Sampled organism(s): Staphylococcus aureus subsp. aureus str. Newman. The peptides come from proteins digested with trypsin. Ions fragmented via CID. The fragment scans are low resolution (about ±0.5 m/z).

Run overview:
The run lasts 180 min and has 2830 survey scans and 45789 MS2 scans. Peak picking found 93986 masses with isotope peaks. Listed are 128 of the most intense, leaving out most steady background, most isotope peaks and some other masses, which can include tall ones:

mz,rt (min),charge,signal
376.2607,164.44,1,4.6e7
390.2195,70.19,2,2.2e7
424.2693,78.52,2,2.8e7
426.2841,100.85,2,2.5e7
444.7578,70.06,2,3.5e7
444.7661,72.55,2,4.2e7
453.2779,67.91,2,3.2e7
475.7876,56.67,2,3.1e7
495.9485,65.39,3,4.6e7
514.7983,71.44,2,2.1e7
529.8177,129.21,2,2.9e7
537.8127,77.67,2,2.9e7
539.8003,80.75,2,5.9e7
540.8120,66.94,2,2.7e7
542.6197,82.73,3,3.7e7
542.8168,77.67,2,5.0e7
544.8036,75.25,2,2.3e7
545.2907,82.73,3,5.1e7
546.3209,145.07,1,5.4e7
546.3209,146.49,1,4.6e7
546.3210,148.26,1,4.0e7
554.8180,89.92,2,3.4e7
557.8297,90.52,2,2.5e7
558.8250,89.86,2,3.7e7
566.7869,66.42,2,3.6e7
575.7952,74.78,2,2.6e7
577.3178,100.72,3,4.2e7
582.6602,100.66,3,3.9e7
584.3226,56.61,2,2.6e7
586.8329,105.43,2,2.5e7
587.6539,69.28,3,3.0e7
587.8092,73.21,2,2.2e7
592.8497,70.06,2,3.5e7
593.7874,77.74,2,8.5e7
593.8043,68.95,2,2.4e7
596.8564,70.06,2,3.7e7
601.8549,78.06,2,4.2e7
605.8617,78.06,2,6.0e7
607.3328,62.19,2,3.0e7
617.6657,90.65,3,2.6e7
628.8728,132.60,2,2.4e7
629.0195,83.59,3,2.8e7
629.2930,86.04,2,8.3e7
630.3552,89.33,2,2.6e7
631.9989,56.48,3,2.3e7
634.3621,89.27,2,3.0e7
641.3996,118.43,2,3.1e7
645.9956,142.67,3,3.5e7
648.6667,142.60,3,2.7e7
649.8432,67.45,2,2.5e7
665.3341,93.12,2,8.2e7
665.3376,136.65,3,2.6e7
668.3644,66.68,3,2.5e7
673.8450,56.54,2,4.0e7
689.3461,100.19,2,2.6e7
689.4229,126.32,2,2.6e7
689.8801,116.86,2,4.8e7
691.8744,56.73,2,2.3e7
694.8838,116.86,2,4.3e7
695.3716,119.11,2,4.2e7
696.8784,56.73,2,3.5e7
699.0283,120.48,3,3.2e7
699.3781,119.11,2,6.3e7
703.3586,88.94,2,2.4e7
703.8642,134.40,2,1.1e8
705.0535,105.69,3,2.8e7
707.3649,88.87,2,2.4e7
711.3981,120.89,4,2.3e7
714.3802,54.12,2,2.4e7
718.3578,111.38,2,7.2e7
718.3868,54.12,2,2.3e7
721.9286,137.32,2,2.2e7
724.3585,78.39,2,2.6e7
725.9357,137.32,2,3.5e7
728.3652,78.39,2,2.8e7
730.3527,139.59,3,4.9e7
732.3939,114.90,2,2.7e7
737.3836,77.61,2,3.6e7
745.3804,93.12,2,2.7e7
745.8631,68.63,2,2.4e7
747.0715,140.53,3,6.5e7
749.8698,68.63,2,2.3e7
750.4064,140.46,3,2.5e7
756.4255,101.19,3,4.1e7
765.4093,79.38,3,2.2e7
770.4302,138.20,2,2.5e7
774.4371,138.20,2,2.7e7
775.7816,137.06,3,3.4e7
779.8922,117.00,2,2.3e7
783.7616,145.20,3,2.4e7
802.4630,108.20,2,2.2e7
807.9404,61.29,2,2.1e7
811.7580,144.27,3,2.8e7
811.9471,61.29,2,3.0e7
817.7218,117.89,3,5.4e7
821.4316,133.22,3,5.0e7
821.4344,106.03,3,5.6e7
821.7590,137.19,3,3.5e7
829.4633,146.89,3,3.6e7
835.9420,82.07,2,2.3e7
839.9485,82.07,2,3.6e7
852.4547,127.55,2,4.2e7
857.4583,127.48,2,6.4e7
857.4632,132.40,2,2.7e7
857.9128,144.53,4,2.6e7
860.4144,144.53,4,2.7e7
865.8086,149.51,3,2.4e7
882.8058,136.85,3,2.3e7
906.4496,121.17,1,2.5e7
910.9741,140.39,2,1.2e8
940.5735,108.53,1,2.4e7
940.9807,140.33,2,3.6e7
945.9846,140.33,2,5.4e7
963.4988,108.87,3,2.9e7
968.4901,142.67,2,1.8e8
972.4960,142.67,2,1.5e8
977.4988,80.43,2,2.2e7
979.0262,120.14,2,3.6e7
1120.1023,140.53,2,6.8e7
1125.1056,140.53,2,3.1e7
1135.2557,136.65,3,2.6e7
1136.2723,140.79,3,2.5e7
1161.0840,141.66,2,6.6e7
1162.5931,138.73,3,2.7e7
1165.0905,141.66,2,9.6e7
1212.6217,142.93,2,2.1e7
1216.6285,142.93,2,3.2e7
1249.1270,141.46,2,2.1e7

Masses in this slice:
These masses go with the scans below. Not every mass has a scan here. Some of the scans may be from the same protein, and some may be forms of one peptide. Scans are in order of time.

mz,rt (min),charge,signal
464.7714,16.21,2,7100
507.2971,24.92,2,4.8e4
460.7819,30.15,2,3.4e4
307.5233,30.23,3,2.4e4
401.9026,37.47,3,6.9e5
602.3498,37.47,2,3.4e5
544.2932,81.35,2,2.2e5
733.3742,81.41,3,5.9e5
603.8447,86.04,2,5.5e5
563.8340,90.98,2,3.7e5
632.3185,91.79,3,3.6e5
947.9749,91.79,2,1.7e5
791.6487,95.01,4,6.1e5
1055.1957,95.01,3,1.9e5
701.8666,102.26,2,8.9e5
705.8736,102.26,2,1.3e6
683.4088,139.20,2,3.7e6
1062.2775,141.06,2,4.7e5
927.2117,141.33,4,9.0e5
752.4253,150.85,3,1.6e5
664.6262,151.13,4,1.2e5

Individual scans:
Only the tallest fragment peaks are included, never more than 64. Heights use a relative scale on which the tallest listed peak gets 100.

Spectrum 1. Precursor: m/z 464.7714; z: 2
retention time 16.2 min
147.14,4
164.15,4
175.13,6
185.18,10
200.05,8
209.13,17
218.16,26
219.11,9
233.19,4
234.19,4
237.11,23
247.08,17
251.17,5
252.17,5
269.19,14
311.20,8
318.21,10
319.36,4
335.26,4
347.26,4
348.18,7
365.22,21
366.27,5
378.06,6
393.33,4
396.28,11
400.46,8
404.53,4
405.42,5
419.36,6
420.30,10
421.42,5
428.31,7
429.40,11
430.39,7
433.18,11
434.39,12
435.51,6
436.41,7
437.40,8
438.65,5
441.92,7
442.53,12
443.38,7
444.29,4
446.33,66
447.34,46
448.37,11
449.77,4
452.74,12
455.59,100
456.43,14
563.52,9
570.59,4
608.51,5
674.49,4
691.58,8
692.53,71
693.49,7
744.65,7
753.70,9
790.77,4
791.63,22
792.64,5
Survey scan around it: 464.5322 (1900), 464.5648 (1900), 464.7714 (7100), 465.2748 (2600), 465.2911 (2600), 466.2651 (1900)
Ranking:
1. HVEELK[Label:13C(6)15N(2)]R[Label:13C(6)15N(4)] (very strong)
From: UDP-N-acetylglucosamine 1-carboxyvinyltransferase 2 (murA2, P65456)
What each peak is: 185.18 [y1], 209.13 [a2], 237.11 [b2], 348.18 [b3-18], 396.28 [y6^2], 434.39 [y3], 455.59 [prec-18^2], 563.52 [y4], 608.51 [b5], 674.49 [y5-18], 692.53 [y5], 693.49 [y5 13C], 744.65 [b6], 791.63 [y6], 792.64 [y6 13C]

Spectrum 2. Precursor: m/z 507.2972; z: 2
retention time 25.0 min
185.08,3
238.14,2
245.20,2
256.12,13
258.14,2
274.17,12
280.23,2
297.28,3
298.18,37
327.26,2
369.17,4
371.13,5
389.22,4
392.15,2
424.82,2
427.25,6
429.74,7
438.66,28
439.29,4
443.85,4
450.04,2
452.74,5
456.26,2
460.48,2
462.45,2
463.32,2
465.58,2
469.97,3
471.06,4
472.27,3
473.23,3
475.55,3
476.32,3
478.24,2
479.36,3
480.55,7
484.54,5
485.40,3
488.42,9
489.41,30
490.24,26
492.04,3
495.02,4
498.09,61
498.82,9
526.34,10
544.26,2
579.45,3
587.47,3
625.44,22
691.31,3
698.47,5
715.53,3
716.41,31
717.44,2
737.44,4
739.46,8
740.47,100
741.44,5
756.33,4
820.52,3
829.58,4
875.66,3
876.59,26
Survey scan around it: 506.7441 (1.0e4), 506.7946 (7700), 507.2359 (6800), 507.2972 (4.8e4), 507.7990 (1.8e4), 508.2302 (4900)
Ranking:
1. HK[Label:13C(6)15N(2)]DVVELR[Label:13C(6)15N(4)] (very strong)
From: Succinate--CoA ligase [ADP-forming] subunit beta (sucC, A6QGE5)
What each peak is: 185.08 [y1], 256.12 [b2-18], 274.17 [b2], 280.23 [y2-18], 298.18 [y2], 371.13 [b3-18], 389.22 [b3], 427.25 [y3], 438.66 [y7^2], 488.42 [b4], 498.09 [prec-18^2], 526.34 [y4], 587.47 [b5], 625.44 [y5], 698.47 [b6-18], 716.41 [b6], 717.44 [b6 13C], 740.47 [y6], 741.44 [y6 13C], 829.58 [b7], 876.59 [y7]

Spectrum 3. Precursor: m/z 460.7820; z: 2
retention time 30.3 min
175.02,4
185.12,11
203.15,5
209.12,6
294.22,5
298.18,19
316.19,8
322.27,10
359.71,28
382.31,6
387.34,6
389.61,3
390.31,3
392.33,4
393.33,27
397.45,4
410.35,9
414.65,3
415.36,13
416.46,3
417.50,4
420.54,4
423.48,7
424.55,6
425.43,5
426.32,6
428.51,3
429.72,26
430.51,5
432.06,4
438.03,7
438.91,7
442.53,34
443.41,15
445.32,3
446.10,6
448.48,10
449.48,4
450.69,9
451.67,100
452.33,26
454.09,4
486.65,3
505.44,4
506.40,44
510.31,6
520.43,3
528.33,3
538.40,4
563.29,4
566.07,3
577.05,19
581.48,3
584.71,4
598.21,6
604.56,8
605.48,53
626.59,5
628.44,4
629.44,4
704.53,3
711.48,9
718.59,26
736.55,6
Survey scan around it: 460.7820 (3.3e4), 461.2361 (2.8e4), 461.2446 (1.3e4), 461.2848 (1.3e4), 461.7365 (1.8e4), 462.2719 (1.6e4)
Ranking:
1. TTIVIAHR[Label:13C(6)15N(4)] (very strong)
From: ABC transporter ATP-binding protein (NWMN_0613, A0A0H3KEV4)
What each peak is: 185.12 [y1 or b2-18], 203.15 [b2], 298.18 [b3-18], 316.19 [b3], 322.27 [y2], 393.33 [y3], 410.35 [y7^2], 415.36 [b4], 416.46 [b4 13C], 451.67 [prec-18^2], 506.40 [y4], 528.33 [b5], 581.48 [b6-18], 605.48 [y5], 718.59 [y6], 736.55 [b7]

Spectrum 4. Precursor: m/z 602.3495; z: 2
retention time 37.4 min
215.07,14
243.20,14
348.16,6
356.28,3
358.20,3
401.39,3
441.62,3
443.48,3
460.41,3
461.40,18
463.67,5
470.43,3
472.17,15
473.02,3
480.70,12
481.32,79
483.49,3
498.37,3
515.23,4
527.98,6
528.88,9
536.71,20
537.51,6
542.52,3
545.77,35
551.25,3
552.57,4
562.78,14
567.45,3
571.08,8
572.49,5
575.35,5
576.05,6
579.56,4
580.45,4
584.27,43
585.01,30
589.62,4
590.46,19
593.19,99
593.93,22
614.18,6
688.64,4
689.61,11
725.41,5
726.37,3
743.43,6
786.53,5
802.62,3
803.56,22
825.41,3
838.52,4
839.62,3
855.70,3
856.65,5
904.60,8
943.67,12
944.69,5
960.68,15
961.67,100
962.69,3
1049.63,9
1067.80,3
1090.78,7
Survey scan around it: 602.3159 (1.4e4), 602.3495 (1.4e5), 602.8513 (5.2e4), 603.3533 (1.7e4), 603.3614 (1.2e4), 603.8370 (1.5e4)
Ranking:
1. LEGTNVELGK[Label:13C(6)15N(2)]K[Label:13C(6)15N(2)] (very strong)
From: Succinate--CoA ligase [ADP-forming] subunit beta (sucC, A6QGE5)
What each peak is: 215.07 [a2], 243.20 [b2], 401.39 [b4], 443.48 [y4-18], 461.40 [y4], 481.32 [y9^2], 498.37 [b5-17], 515.23 [b5], 545.77 [y10^2], 572.49 [y5-18], 590.46 [y5], 593.19 [prec-18^2], 689.61 [y6], 725.41 [b7-18], 743.43 [b7], 786.53 [y7-17], 803.56 [y7], 838.52 [b8-18], 856.65 [b8], 904.60 [y8], 943.67 [y9-18], 961.67 [y9], 962.69 [y9 13C], 1049.63 [b10], 1090.78 [y10]

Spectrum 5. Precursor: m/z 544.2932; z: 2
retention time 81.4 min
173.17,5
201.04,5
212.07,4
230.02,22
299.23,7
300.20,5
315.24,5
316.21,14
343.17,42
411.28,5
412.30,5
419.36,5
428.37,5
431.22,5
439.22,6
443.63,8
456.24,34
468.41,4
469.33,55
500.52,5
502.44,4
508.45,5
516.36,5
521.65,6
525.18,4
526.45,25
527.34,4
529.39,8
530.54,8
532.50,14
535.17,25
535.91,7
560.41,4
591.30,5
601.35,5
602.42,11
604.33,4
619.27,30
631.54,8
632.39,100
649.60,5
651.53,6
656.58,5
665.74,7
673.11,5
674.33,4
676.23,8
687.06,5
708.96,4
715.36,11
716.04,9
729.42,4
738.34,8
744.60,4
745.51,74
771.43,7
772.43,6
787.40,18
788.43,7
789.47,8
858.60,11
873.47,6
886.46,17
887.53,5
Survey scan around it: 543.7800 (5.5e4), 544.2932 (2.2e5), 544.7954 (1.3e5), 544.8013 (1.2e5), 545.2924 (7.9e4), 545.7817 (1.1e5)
Ranking:
1. DNILYGINR[Label:13C(6)15N(4)] (very strong)
From: ABC transporter ATP-binding protein (NWMN_0613, A0A0H3KEV4)
What each peak is: 212.07 [b2-18], 230.02 [b2], 299.23 [y2], 315.24 [a3], 343.17 [b3], 412.30 [y3], 439.22 [b4-17], 456.24 [b4], 469.33 [y4], 535.17 [prec-18^2], 591.30 [a5], 601.35 [b5-18], 619.27 [b5], 632.39 [y5], 676.23 [b6], 745.51 [y6], 771.43 [b7-18], 789.47 [b7], 858.60 [y7], 886.46 [b8-17], 887.53 [b8-17 13C]

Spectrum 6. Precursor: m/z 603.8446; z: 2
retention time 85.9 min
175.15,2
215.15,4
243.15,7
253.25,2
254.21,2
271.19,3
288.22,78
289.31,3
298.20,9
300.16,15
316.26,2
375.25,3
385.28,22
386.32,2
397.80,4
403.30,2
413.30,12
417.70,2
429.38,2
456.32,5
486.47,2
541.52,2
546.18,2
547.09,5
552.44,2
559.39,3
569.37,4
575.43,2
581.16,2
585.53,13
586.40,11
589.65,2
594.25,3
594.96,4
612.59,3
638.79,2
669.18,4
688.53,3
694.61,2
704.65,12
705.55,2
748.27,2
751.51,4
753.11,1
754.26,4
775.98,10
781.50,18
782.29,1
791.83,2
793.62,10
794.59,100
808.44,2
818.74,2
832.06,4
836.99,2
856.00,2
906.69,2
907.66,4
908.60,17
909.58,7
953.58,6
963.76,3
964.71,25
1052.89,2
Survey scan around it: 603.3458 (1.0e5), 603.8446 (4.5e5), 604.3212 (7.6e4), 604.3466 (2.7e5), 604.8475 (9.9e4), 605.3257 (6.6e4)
Ranking:
1. LEGLPQISDVK[Label:13C(6)15N(2)] (very strong)
From: UDP-N-acetylglucosamine 1-carboxyvinyltransferase 2 (murA2, P65456)
What each peak is: 215.15 [a2], 243.15 [b2], 254.21 [y2], 300.16 [b3], 385.28 [a4], 397.80 [y7^2], 413.30 [b4], 456.32 [y4], 569.37 [y5], 594.96 [prec-18^2], 751.51 [b7], 794.59 [y7], 907.66 [y8], 953.58 [b9], 964.71 [y9]

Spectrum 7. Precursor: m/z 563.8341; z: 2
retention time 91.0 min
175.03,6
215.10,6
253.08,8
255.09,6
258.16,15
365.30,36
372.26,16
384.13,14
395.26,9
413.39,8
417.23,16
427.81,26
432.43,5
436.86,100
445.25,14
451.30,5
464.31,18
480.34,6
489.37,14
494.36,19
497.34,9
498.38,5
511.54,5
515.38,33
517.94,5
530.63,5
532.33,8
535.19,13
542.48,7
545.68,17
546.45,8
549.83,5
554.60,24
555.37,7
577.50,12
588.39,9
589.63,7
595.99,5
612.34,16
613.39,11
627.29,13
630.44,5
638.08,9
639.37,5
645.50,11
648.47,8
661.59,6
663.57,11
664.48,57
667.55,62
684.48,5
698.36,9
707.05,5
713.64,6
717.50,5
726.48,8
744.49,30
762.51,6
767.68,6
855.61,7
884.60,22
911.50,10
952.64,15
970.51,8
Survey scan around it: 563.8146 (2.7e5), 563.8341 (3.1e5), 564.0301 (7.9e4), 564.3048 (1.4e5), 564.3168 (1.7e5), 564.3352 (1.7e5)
Ranking:
1. EIGYSIVPLK[Label:13C(6)15N(2)] (very strong)
From: SsrA-binding protein (smpB, A6QF90)
What each peak is: 215.10 [a2], 365.30 [y3], 445.25 [b4-18], 464.31 [y4], 532.33 [b5-18], 577.50 [y5], 664.48 [y6], 744.49 [b7-18], 762.51 [b7], 884.60 [y8]

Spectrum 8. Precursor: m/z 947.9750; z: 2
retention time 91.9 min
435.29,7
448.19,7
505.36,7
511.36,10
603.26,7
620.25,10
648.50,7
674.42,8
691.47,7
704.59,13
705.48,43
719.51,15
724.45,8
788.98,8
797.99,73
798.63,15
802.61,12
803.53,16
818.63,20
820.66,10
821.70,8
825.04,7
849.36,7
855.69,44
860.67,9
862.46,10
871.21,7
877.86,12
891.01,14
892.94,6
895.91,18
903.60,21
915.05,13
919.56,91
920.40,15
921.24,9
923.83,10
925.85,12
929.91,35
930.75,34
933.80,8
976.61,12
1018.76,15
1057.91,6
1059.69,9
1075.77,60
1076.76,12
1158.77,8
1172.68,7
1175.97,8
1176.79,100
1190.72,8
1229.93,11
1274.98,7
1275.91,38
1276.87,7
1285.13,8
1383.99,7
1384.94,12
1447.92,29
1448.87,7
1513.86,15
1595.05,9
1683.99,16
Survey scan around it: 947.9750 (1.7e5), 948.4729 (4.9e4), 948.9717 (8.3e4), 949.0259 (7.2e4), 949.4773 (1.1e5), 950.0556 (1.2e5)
Ranking:
1. NADFGDVTGVTLGHEGIGK[Label:13C(6)15N(2)] (very strong)
From: Alcohol dehydrogenase (adh, Q99W07)
What each peak is: 448.19 [b4], 505.36 [b5], 511.36 [y5], 603.26 [b6-17], 620.25 [b6], 648.50 [y6], 691.47 [a7], 705.48 [y7], 719.51 [b7], 724.45 [y15^2], 797.99 [y16^2], 802.61 [b8-18], 803.53 [b8-17], 818.63 [y8], 820.66 [b8], 855.69 [y17^2], 871.21 [b18^2], 891.01 [y18^2], 919.56 [y9], 920.40 [y9 13C], 976.61 [b10], 1018.76 [y10], 1059.69 [b11-18], 1075.77 [y11], 1076.76 [y11 13C], 1158.77 [y12-18], 1172.68 [b12-18], 1176.79 [y12], 1190.72 [b12], 1275.91 [y13], 1276.87 [y13 13C], 1384.94 [b14], 1447.92 [y15], 1448.87 [y15 13C], 1513.86 [b15], 1595.05 [y16], 1683.99 [b17]

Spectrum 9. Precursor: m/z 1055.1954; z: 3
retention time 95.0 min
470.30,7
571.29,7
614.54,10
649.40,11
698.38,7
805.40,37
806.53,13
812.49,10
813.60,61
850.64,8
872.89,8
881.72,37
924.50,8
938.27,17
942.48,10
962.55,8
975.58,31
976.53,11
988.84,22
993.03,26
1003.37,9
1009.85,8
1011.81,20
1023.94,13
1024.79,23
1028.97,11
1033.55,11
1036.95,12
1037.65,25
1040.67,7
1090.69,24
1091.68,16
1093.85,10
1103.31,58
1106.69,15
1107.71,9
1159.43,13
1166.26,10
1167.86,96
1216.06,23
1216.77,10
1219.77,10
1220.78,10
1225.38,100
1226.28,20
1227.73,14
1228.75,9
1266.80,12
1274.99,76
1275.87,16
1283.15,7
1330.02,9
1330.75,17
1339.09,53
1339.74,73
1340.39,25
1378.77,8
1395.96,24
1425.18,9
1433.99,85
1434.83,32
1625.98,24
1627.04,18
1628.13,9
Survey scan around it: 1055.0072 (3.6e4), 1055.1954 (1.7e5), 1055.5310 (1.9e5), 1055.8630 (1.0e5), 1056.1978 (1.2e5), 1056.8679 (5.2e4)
Ranking:
1. MGANIEVDEGTATIK[Label:13C(6)15N(2)]PSTLHGAEVYASDLR[Label:13C(6)15N(4)] (very strong)
From: UDP-N-acetylglucosamine 1-carboxyvinyltransferase 2 (murA2, P65456)
What each peak is: 470.30 [b5-17], 571.29 [y5], 614.54 [y11^2], 698.38 [b7-17], 812.49 [b8-18], 813.60 [y15^2], 881.72 [y16^2], 938.27 [y17^2], 942.48 [b9-17], 962.55 [y8], 988.84 [y18^2], 1011.81 [y29^3], 1033.55 [y9], 1037.65 [b20^2], 1090.69 [y10], 1091.68 [y10 13C], 1103.31 [y21^2], 1166.26 [b23^2], 1167.86 [y22^2], 1216.06 [b24^2], 1225.38 [y23^2], 1227.73 [y11], 1228.75 [y11 13C], 1274.99 [y24^2], 1339.09 [y25^2], 1395.96 [y26^2], 1433.99 [b28^2], 1625.98 [y15], 1627.04 [y15 13C]

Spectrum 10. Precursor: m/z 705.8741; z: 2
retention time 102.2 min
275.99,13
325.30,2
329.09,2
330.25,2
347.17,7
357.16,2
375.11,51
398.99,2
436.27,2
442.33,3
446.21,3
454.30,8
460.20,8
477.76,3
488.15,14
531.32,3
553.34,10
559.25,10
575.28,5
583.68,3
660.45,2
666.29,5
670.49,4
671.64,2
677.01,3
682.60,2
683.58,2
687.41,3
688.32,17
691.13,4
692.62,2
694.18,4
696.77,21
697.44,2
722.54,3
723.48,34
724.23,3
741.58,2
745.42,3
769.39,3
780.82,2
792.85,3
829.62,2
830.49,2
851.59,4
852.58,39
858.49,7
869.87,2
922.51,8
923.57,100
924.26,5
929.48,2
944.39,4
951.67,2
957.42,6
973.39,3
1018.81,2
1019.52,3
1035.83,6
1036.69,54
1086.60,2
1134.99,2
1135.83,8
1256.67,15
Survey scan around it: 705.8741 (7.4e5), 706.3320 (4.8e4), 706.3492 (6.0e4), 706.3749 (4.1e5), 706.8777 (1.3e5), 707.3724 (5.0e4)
Ranking:
1. C[Carbamidomethyl]DVIAEGIVEAVK[Label:13C(6)15N(2)] (very strong)
From: Succinate--CoA ligase [ADP-forming] subunit beta (sucC, A6QGE5)
What each peak is: 275.99 [b2], 325.30 [y3], 347.17 [a3], 357.16 [b3-18], 375.11 [b3], 436.27 [y4-18], 454.30 [y4], 460.20 [a4], 488.15 [b4], 531.32 [a5], 553.34 [y5], 559.25 [b5], 688.32 [b6], 696.77 [prec-18^2], 723.48 [y7], 745.42 [b7], 852.58 [y8], 858.49 [b8], 923.57 [y9], 929.48 [a9], 957.42 [b9], 1019.52 [y10-17], 1036.69 [y10], 1086.60 [b10], 1135.83 [y11], 1256.67 [b12]

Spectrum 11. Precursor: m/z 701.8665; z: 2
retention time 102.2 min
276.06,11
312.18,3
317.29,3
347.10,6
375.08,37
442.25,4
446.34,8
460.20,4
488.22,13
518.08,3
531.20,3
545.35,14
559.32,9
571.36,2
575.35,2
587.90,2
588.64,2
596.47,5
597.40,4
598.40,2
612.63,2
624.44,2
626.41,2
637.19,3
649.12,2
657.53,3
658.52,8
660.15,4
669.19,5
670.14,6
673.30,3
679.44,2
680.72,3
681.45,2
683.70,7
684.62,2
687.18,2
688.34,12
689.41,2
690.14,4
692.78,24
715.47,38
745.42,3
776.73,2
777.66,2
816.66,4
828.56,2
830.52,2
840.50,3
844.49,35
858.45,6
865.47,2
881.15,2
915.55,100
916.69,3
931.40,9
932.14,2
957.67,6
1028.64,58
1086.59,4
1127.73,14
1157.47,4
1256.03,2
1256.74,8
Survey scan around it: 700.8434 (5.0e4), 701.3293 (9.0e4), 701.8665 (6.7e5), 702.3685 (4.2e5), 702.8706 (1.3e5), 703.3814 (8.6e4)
Relative to scan 10, this peptide measures about 8.02 Da lighter. Shared peaks include scan 10's b3, b4, b5, b6, b7, b8, b10 and b12. Moved by the same mass: that scan's y3 to 317.29, y4 to 446.34, y5 to 545.35, y7 to 715.47, y8 to 844.49.
Ranking:
1. C[Carbamidomethyl]DVIAEGIVEAVK (very strong)
From: Succinate--CoA ligase [ADP-forming] subunit beta (sucC, A6QGE5)
What each peak is: 276.06 [b2], 317.29 [y3], 347.10 [a3], 375.08 [b3], 446.34 [y4], 460.20 [a4], 488.22 [b4], 531.20 [a5], 545.35 [y5], 559.32 [b5], 658.52 [y6], 688.34 [b6], 689.41 [b6 13C], 692.78 [prec-18^2], 715.47 [y7], 745.42 [b7], 840.50 [b8-18], 844.49 [y8], 858.45 [b8], 915.55 [y9], 916.69 [y9 13C], 1028.64 [y10], 1086.59 [b10], 1127.73 [y11], 1256.74 [b12]

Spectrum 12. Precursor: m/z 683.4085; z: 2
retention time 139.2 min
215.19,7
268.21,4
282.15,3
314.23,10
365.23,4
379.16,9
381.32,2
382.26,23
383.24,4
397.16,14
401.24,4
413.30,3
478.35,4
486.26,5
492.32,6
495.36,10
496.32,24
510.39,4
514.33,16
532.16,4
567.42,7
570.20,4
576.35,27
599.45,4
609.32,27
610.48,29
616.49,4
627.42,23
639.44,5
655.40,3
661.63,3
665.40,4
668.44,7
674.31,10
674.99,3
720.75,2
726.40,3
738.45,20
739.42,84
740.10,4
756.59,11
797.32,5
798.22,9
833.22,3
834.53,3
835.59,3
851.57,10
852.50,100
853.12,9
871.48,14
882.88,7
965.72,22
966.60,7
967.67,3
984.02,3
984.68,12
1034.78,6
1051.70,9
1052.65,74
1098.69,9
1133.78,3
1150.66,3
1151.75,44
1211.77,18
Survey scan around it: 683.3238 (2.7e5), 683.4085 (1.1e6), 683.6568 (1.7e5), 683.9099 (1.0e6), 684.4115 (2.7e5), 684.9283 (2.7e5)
Ranking:
1. TLVSLLEDLNIK[Label:13C(6)15N(2)] (very strong)
From: UDP-N-acetylglucosamine 1-carboxyvinyltransferase 2 (murA2, P65456)
What each peak is: 215.19 [b2], 268.21 [y2], 314.23 [b3], 365.23 [y3-17], 382.26 [y3], 401.24 [b4], 478.35 [y4-17], 486.26 [a5], 495.36 [y4], 496.32 [b5-18], 514.33 [b5], 576.35 [y10^2], 599.45 [a6], 610.48 [y5], 627.42 [b6], 674.31 [prec-18^2], 738.45 [b7-18], 739.42 [y6], 756.59 [b7], 834.53 [y7-18], 835.59 [y7-17], 852.50 [y7], 871.48 [b8], 965.72 [y8], 984.68 [b9], 1034.78 [y9-18], 1052.65 [y9], 1098.69 [b10], 1133.78 [y10-18], 1151.75 [y10], 1211.77 [b11]

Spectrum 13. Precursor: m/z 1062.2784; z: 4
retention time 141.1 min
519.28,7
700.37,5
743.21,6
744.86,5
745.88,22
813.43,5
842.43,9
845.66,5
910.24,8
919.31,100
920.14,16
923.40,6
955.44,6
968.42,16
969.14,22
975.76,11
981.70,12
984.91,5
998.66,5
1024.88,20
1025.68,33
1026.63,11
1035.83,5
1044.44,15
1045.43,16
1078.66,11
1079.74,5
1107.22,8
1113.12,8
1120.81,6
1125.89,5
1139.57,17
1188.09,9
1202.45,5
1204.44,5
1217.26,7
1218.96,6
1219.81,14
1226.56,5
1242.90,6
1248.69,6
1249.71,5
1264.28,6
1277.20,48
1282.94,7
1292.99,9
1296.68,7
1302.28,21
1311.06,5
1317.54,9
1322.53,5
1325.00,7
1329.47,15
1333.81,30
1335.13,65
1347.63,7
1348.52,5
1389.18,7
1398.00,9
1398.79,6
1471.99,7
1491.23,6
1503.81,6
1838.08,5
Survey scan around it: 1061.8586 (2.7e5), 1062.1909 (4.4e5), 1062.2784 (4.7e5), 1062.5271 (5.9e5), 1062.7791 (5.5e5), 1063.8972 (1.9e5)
Ranking:
1. ELHGSEYQVIPDRIEAGTYMC[Carbamidomethyl]IAAAC[Carbamidomethyl]GENVILNNIVPK picked at isotope +1 (weak)
From: UDP-N-acetylglucosamine 1-carboxyvinyltransferase 2 (murA2, P65456), if the peptide is right
What each peak is: 842.43 [y16^2], 919.31 [b16^2], 1044.44 [y19^2], 1125.89 [y20^2], 1139.57 [b10-17], 1188.09 [b32^3], 1317.54 [b23^2], 1335.13 [y36^3 or b36^3], 1838.08 [b16]

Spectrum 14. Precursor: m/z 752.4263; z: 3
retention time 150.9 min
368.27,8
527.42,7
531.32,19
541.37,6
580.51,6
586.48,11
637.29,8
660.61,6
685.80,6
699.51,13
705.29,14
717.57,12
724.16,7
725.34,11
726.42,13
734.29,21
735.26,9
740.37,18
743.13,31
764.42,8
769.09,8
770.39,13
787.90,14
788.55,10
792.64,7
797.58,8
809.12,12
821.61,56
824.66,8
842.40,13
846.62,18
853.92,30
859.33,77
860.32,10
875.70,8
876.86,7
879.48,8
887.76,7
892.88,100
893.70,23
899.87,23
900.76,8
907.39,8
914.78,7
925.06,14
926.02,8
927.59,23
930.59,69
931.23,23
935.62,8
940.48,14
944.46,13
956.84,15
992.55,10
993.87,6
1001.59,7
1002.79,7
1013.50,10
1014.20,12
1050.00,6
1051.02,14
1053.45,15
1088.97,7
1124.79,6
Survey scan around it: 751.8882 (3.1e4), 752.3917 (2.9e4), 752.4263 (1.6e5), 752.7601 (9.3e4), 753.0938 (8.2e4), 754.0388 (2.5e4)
Ranking:
1. AGAC[Carbamidomethyl]LIIAGLIAEGVTTIYNVK[Label:13C(6)15N(2)] (strong)
From: UDP-N-acetylglucosamine 1-carboxyvinyltransferase 2 (murA2, P65456)
What each peak is: 368.27 [y3], 527.42 [b11^2], 531.32 [y4], 586.48 [b6], 699.51 [b7], 705.29 [b15^2], 743.13 [y14^2], 770.39 [b8], 797.58 [b17-18^2], 846.62 [y7], 853.92 [b18-18^2], 927.59 [y8-18], 935.62 [b19-18^2], 940.48 [b10], 944.46 [b19^2], 992.55 [b20-18^2], 1001.59 [b20^2], 1051.02 [b21^2], 1053.45 [b11], 1124.79 [b12]

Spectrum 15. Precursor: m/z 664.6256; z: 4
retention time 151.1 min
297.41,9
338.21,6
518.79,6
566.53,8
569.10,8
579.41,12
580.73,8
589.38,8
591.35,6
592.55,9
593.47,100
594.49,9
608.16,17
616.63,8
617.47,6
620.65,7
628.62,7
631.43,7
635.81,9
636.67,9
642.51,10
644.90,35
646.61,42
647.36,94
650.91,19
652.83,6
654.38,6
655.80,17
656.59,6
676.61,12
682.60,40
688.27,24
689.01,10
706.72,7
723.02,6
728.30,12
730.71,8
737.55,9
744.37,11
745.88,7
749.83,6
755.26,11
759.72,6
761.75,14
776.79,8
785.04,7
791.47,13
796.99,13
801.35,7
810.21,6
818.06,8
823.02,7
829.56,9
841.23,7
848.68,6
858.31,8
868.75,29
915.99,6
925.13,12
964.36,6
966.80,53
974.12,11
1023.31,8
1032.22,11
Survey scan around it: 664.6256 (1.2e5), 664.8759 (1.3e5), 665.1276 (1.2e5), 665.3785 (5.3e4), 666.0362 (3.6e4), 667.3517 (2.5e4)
Ranking:
1. C[Carbamidomethyl]DVIAEGIVEAVK[Label:13C(6)15N(2)]EVDLTLPLVVR[Label:13C(6)15N(4)] (very strong)
From: Succinate--CoA ligase [ADP-forming] subunit beta (sucC, A6QGE5)
What each peak is: 297.41 [y5^2], 593.47 [y5], 594.49 [y5 13C], 688.27 [b6], 761.75 [b14^2], 858.31 [b8], 868.75 [b16^2], 925.13 [b17^2], 1032.22 [b19^2]

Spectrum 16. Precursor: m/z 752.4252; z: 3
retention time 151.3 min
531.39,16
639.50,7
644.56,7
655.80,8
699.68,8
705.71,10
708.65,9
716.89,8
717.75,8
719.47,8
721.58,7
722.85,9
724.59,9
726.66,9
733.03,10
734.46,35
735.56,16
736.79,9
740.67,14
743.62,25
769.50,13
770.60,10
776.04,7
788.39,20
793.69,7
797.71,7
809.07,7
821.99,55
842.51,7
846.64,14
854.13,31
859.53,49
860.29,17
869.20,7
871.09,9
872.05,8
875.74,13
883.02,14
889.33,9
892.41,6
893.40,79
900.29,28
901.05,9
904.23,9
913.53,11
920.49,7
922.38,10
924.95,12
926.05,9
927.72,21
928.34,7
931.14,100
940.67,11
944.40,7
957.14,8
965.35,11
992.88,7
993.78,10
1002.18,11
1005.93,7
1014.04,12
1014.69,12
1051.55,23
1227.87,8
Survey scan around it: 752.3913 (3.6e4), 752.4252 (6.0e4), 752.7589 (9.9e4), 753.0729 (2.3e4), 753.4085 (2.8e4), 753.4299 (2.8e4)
Ranking:
1. AGAC[Carbamidomethyl]LIIAGLIAEGVTTIYNVK[Label:13C(6)15N(2)] (weak)
From: UDP-N-acetylglucosamine 1-carboxyvinyltransferase 2 (murA2, P65456), if the peptide is right
What each peak is: 531.39 [y4], 644.56 [y5], 705.71 [b15^2], 734.46 [y14-18^2], 743.62 [y14^2], 797.71 [b17-18^2], 846.64 [y7], 854.13 [b18-18^2], 892.41 [y17^2], 940.67 [b10]

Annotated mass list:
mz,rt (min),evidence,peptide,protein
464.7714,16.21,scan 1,HVEELK[Label:13C(6)15N(2)]R[Label:13C(6)15N(4)],murA2
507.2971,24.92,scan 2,HK[Label:13C(6)15N(2)]DVVELR[Label:13C(6)15N(4)],sucC
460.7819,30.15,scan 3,TTIVIAHR[Label:13C(6)15N(4)],ABC transporter ATP-binding protein (A0A0H3KEV4)
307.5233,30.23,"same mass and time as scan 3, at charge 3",TTIVIAHR[Label:13C(6)15N(4)],ABC transporter ATP-binding protein (A0A0H3KEV4)
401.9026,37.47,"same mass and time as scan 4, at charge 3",LEGTNVELGK[Label:13C(6)15N(2)]K[Label:13C(6)15N(2)],sucC
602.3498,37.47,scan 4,LEGTNVELGK[Label:13C(6)15N(2)]K[Label:13C(6)15N(2)],sucC
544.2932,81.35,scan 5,DNILYGINR[Label:13C(6)15N(4)],ABC transporter ATP-binding protein (A0A0H3KEV4)
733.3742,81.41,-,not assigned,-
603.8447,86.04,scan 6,LEGLPQISDVK[Label:13C(6)15N(2)],murA2
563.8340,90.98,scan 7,EIGYSIVPLK[Label:13C(6)15N(2)],smpB
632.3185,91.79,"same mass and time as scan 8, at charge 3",NADFGDVTGVTLGHEGIGK[Label:13C(6)15N(2)],adh
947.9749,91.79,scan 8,NADFGDVTGVTLGHEGIGK[Label:13C(6)15N(2)],adh
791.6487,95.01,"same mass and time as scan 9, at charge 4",MGANIEVDEGTATIK[Label:13C(6)15N(2)]PSTLHGAEVYASDLR[Label:13C(6)15N(4)],murA2
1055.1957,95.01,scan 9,MGANIEVDEGTATIK[Label:13C(6)15N(2)]PSTLHGAEVYASDLR[Label:13C(6)15N(4)],murA2
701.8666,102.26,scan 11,C[Carbamidomethyl]DVIAEGIVEAVK,sucC
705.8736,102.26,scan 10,C[Carbamidomethyl]DVIAEGIVEAVK[Label:13C(6)15N(2)],sucC
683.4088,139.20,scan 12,TLVSLLEDLNIK[Label:13C(6)15N(2)],murA2
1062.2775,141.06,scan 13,ELHGSEYQVIPDRIEAGTYMC[Carbamidomethyl]IAAAC[Carbamidomethyl]GENVILNNIVPK picked at isotope +1 (only a guess),"murA2, if the peptide is right"
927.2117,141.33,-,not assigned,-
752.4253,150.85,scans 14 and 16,AGAC[Carbamidomethyl]LIIAGLIAEGVTTIYNVK[Label:13C(6)15N(2)],murA2
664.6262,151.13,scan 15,C[Carbamidomethyl]DVIAEGIVEAVK[Label:13C(6)15N(2)]EVDLTLPLVVR[Label:13C(6)15N(4)],sucC

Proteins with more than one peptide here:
- Scans 1, 6, 9, 12 and 14: 5 peptides of UDP-N-acetylglucosamine 1-carboxyvinyltransferase 2 (murA2, P65456). These scans cover residues 43-65 and 336-394 of its 419 residues. Scans 13 and 16 may belong here too.
- Scans 2, 4, 10, 11 and 15: 4 peptides of Succinate--CoA ligase [ADP-forming] subunit beta (sucC, A6QGE5). These scans cover residues 226-233 and 325-359 of its 388 residues.
- Scans 3 and 5: 2 peptides of ABC transporter ATP-binding protein (NWMN_0613, A0A0H3KEV4). These scans cover residues 427-435 and 523-530 of its 575 residues.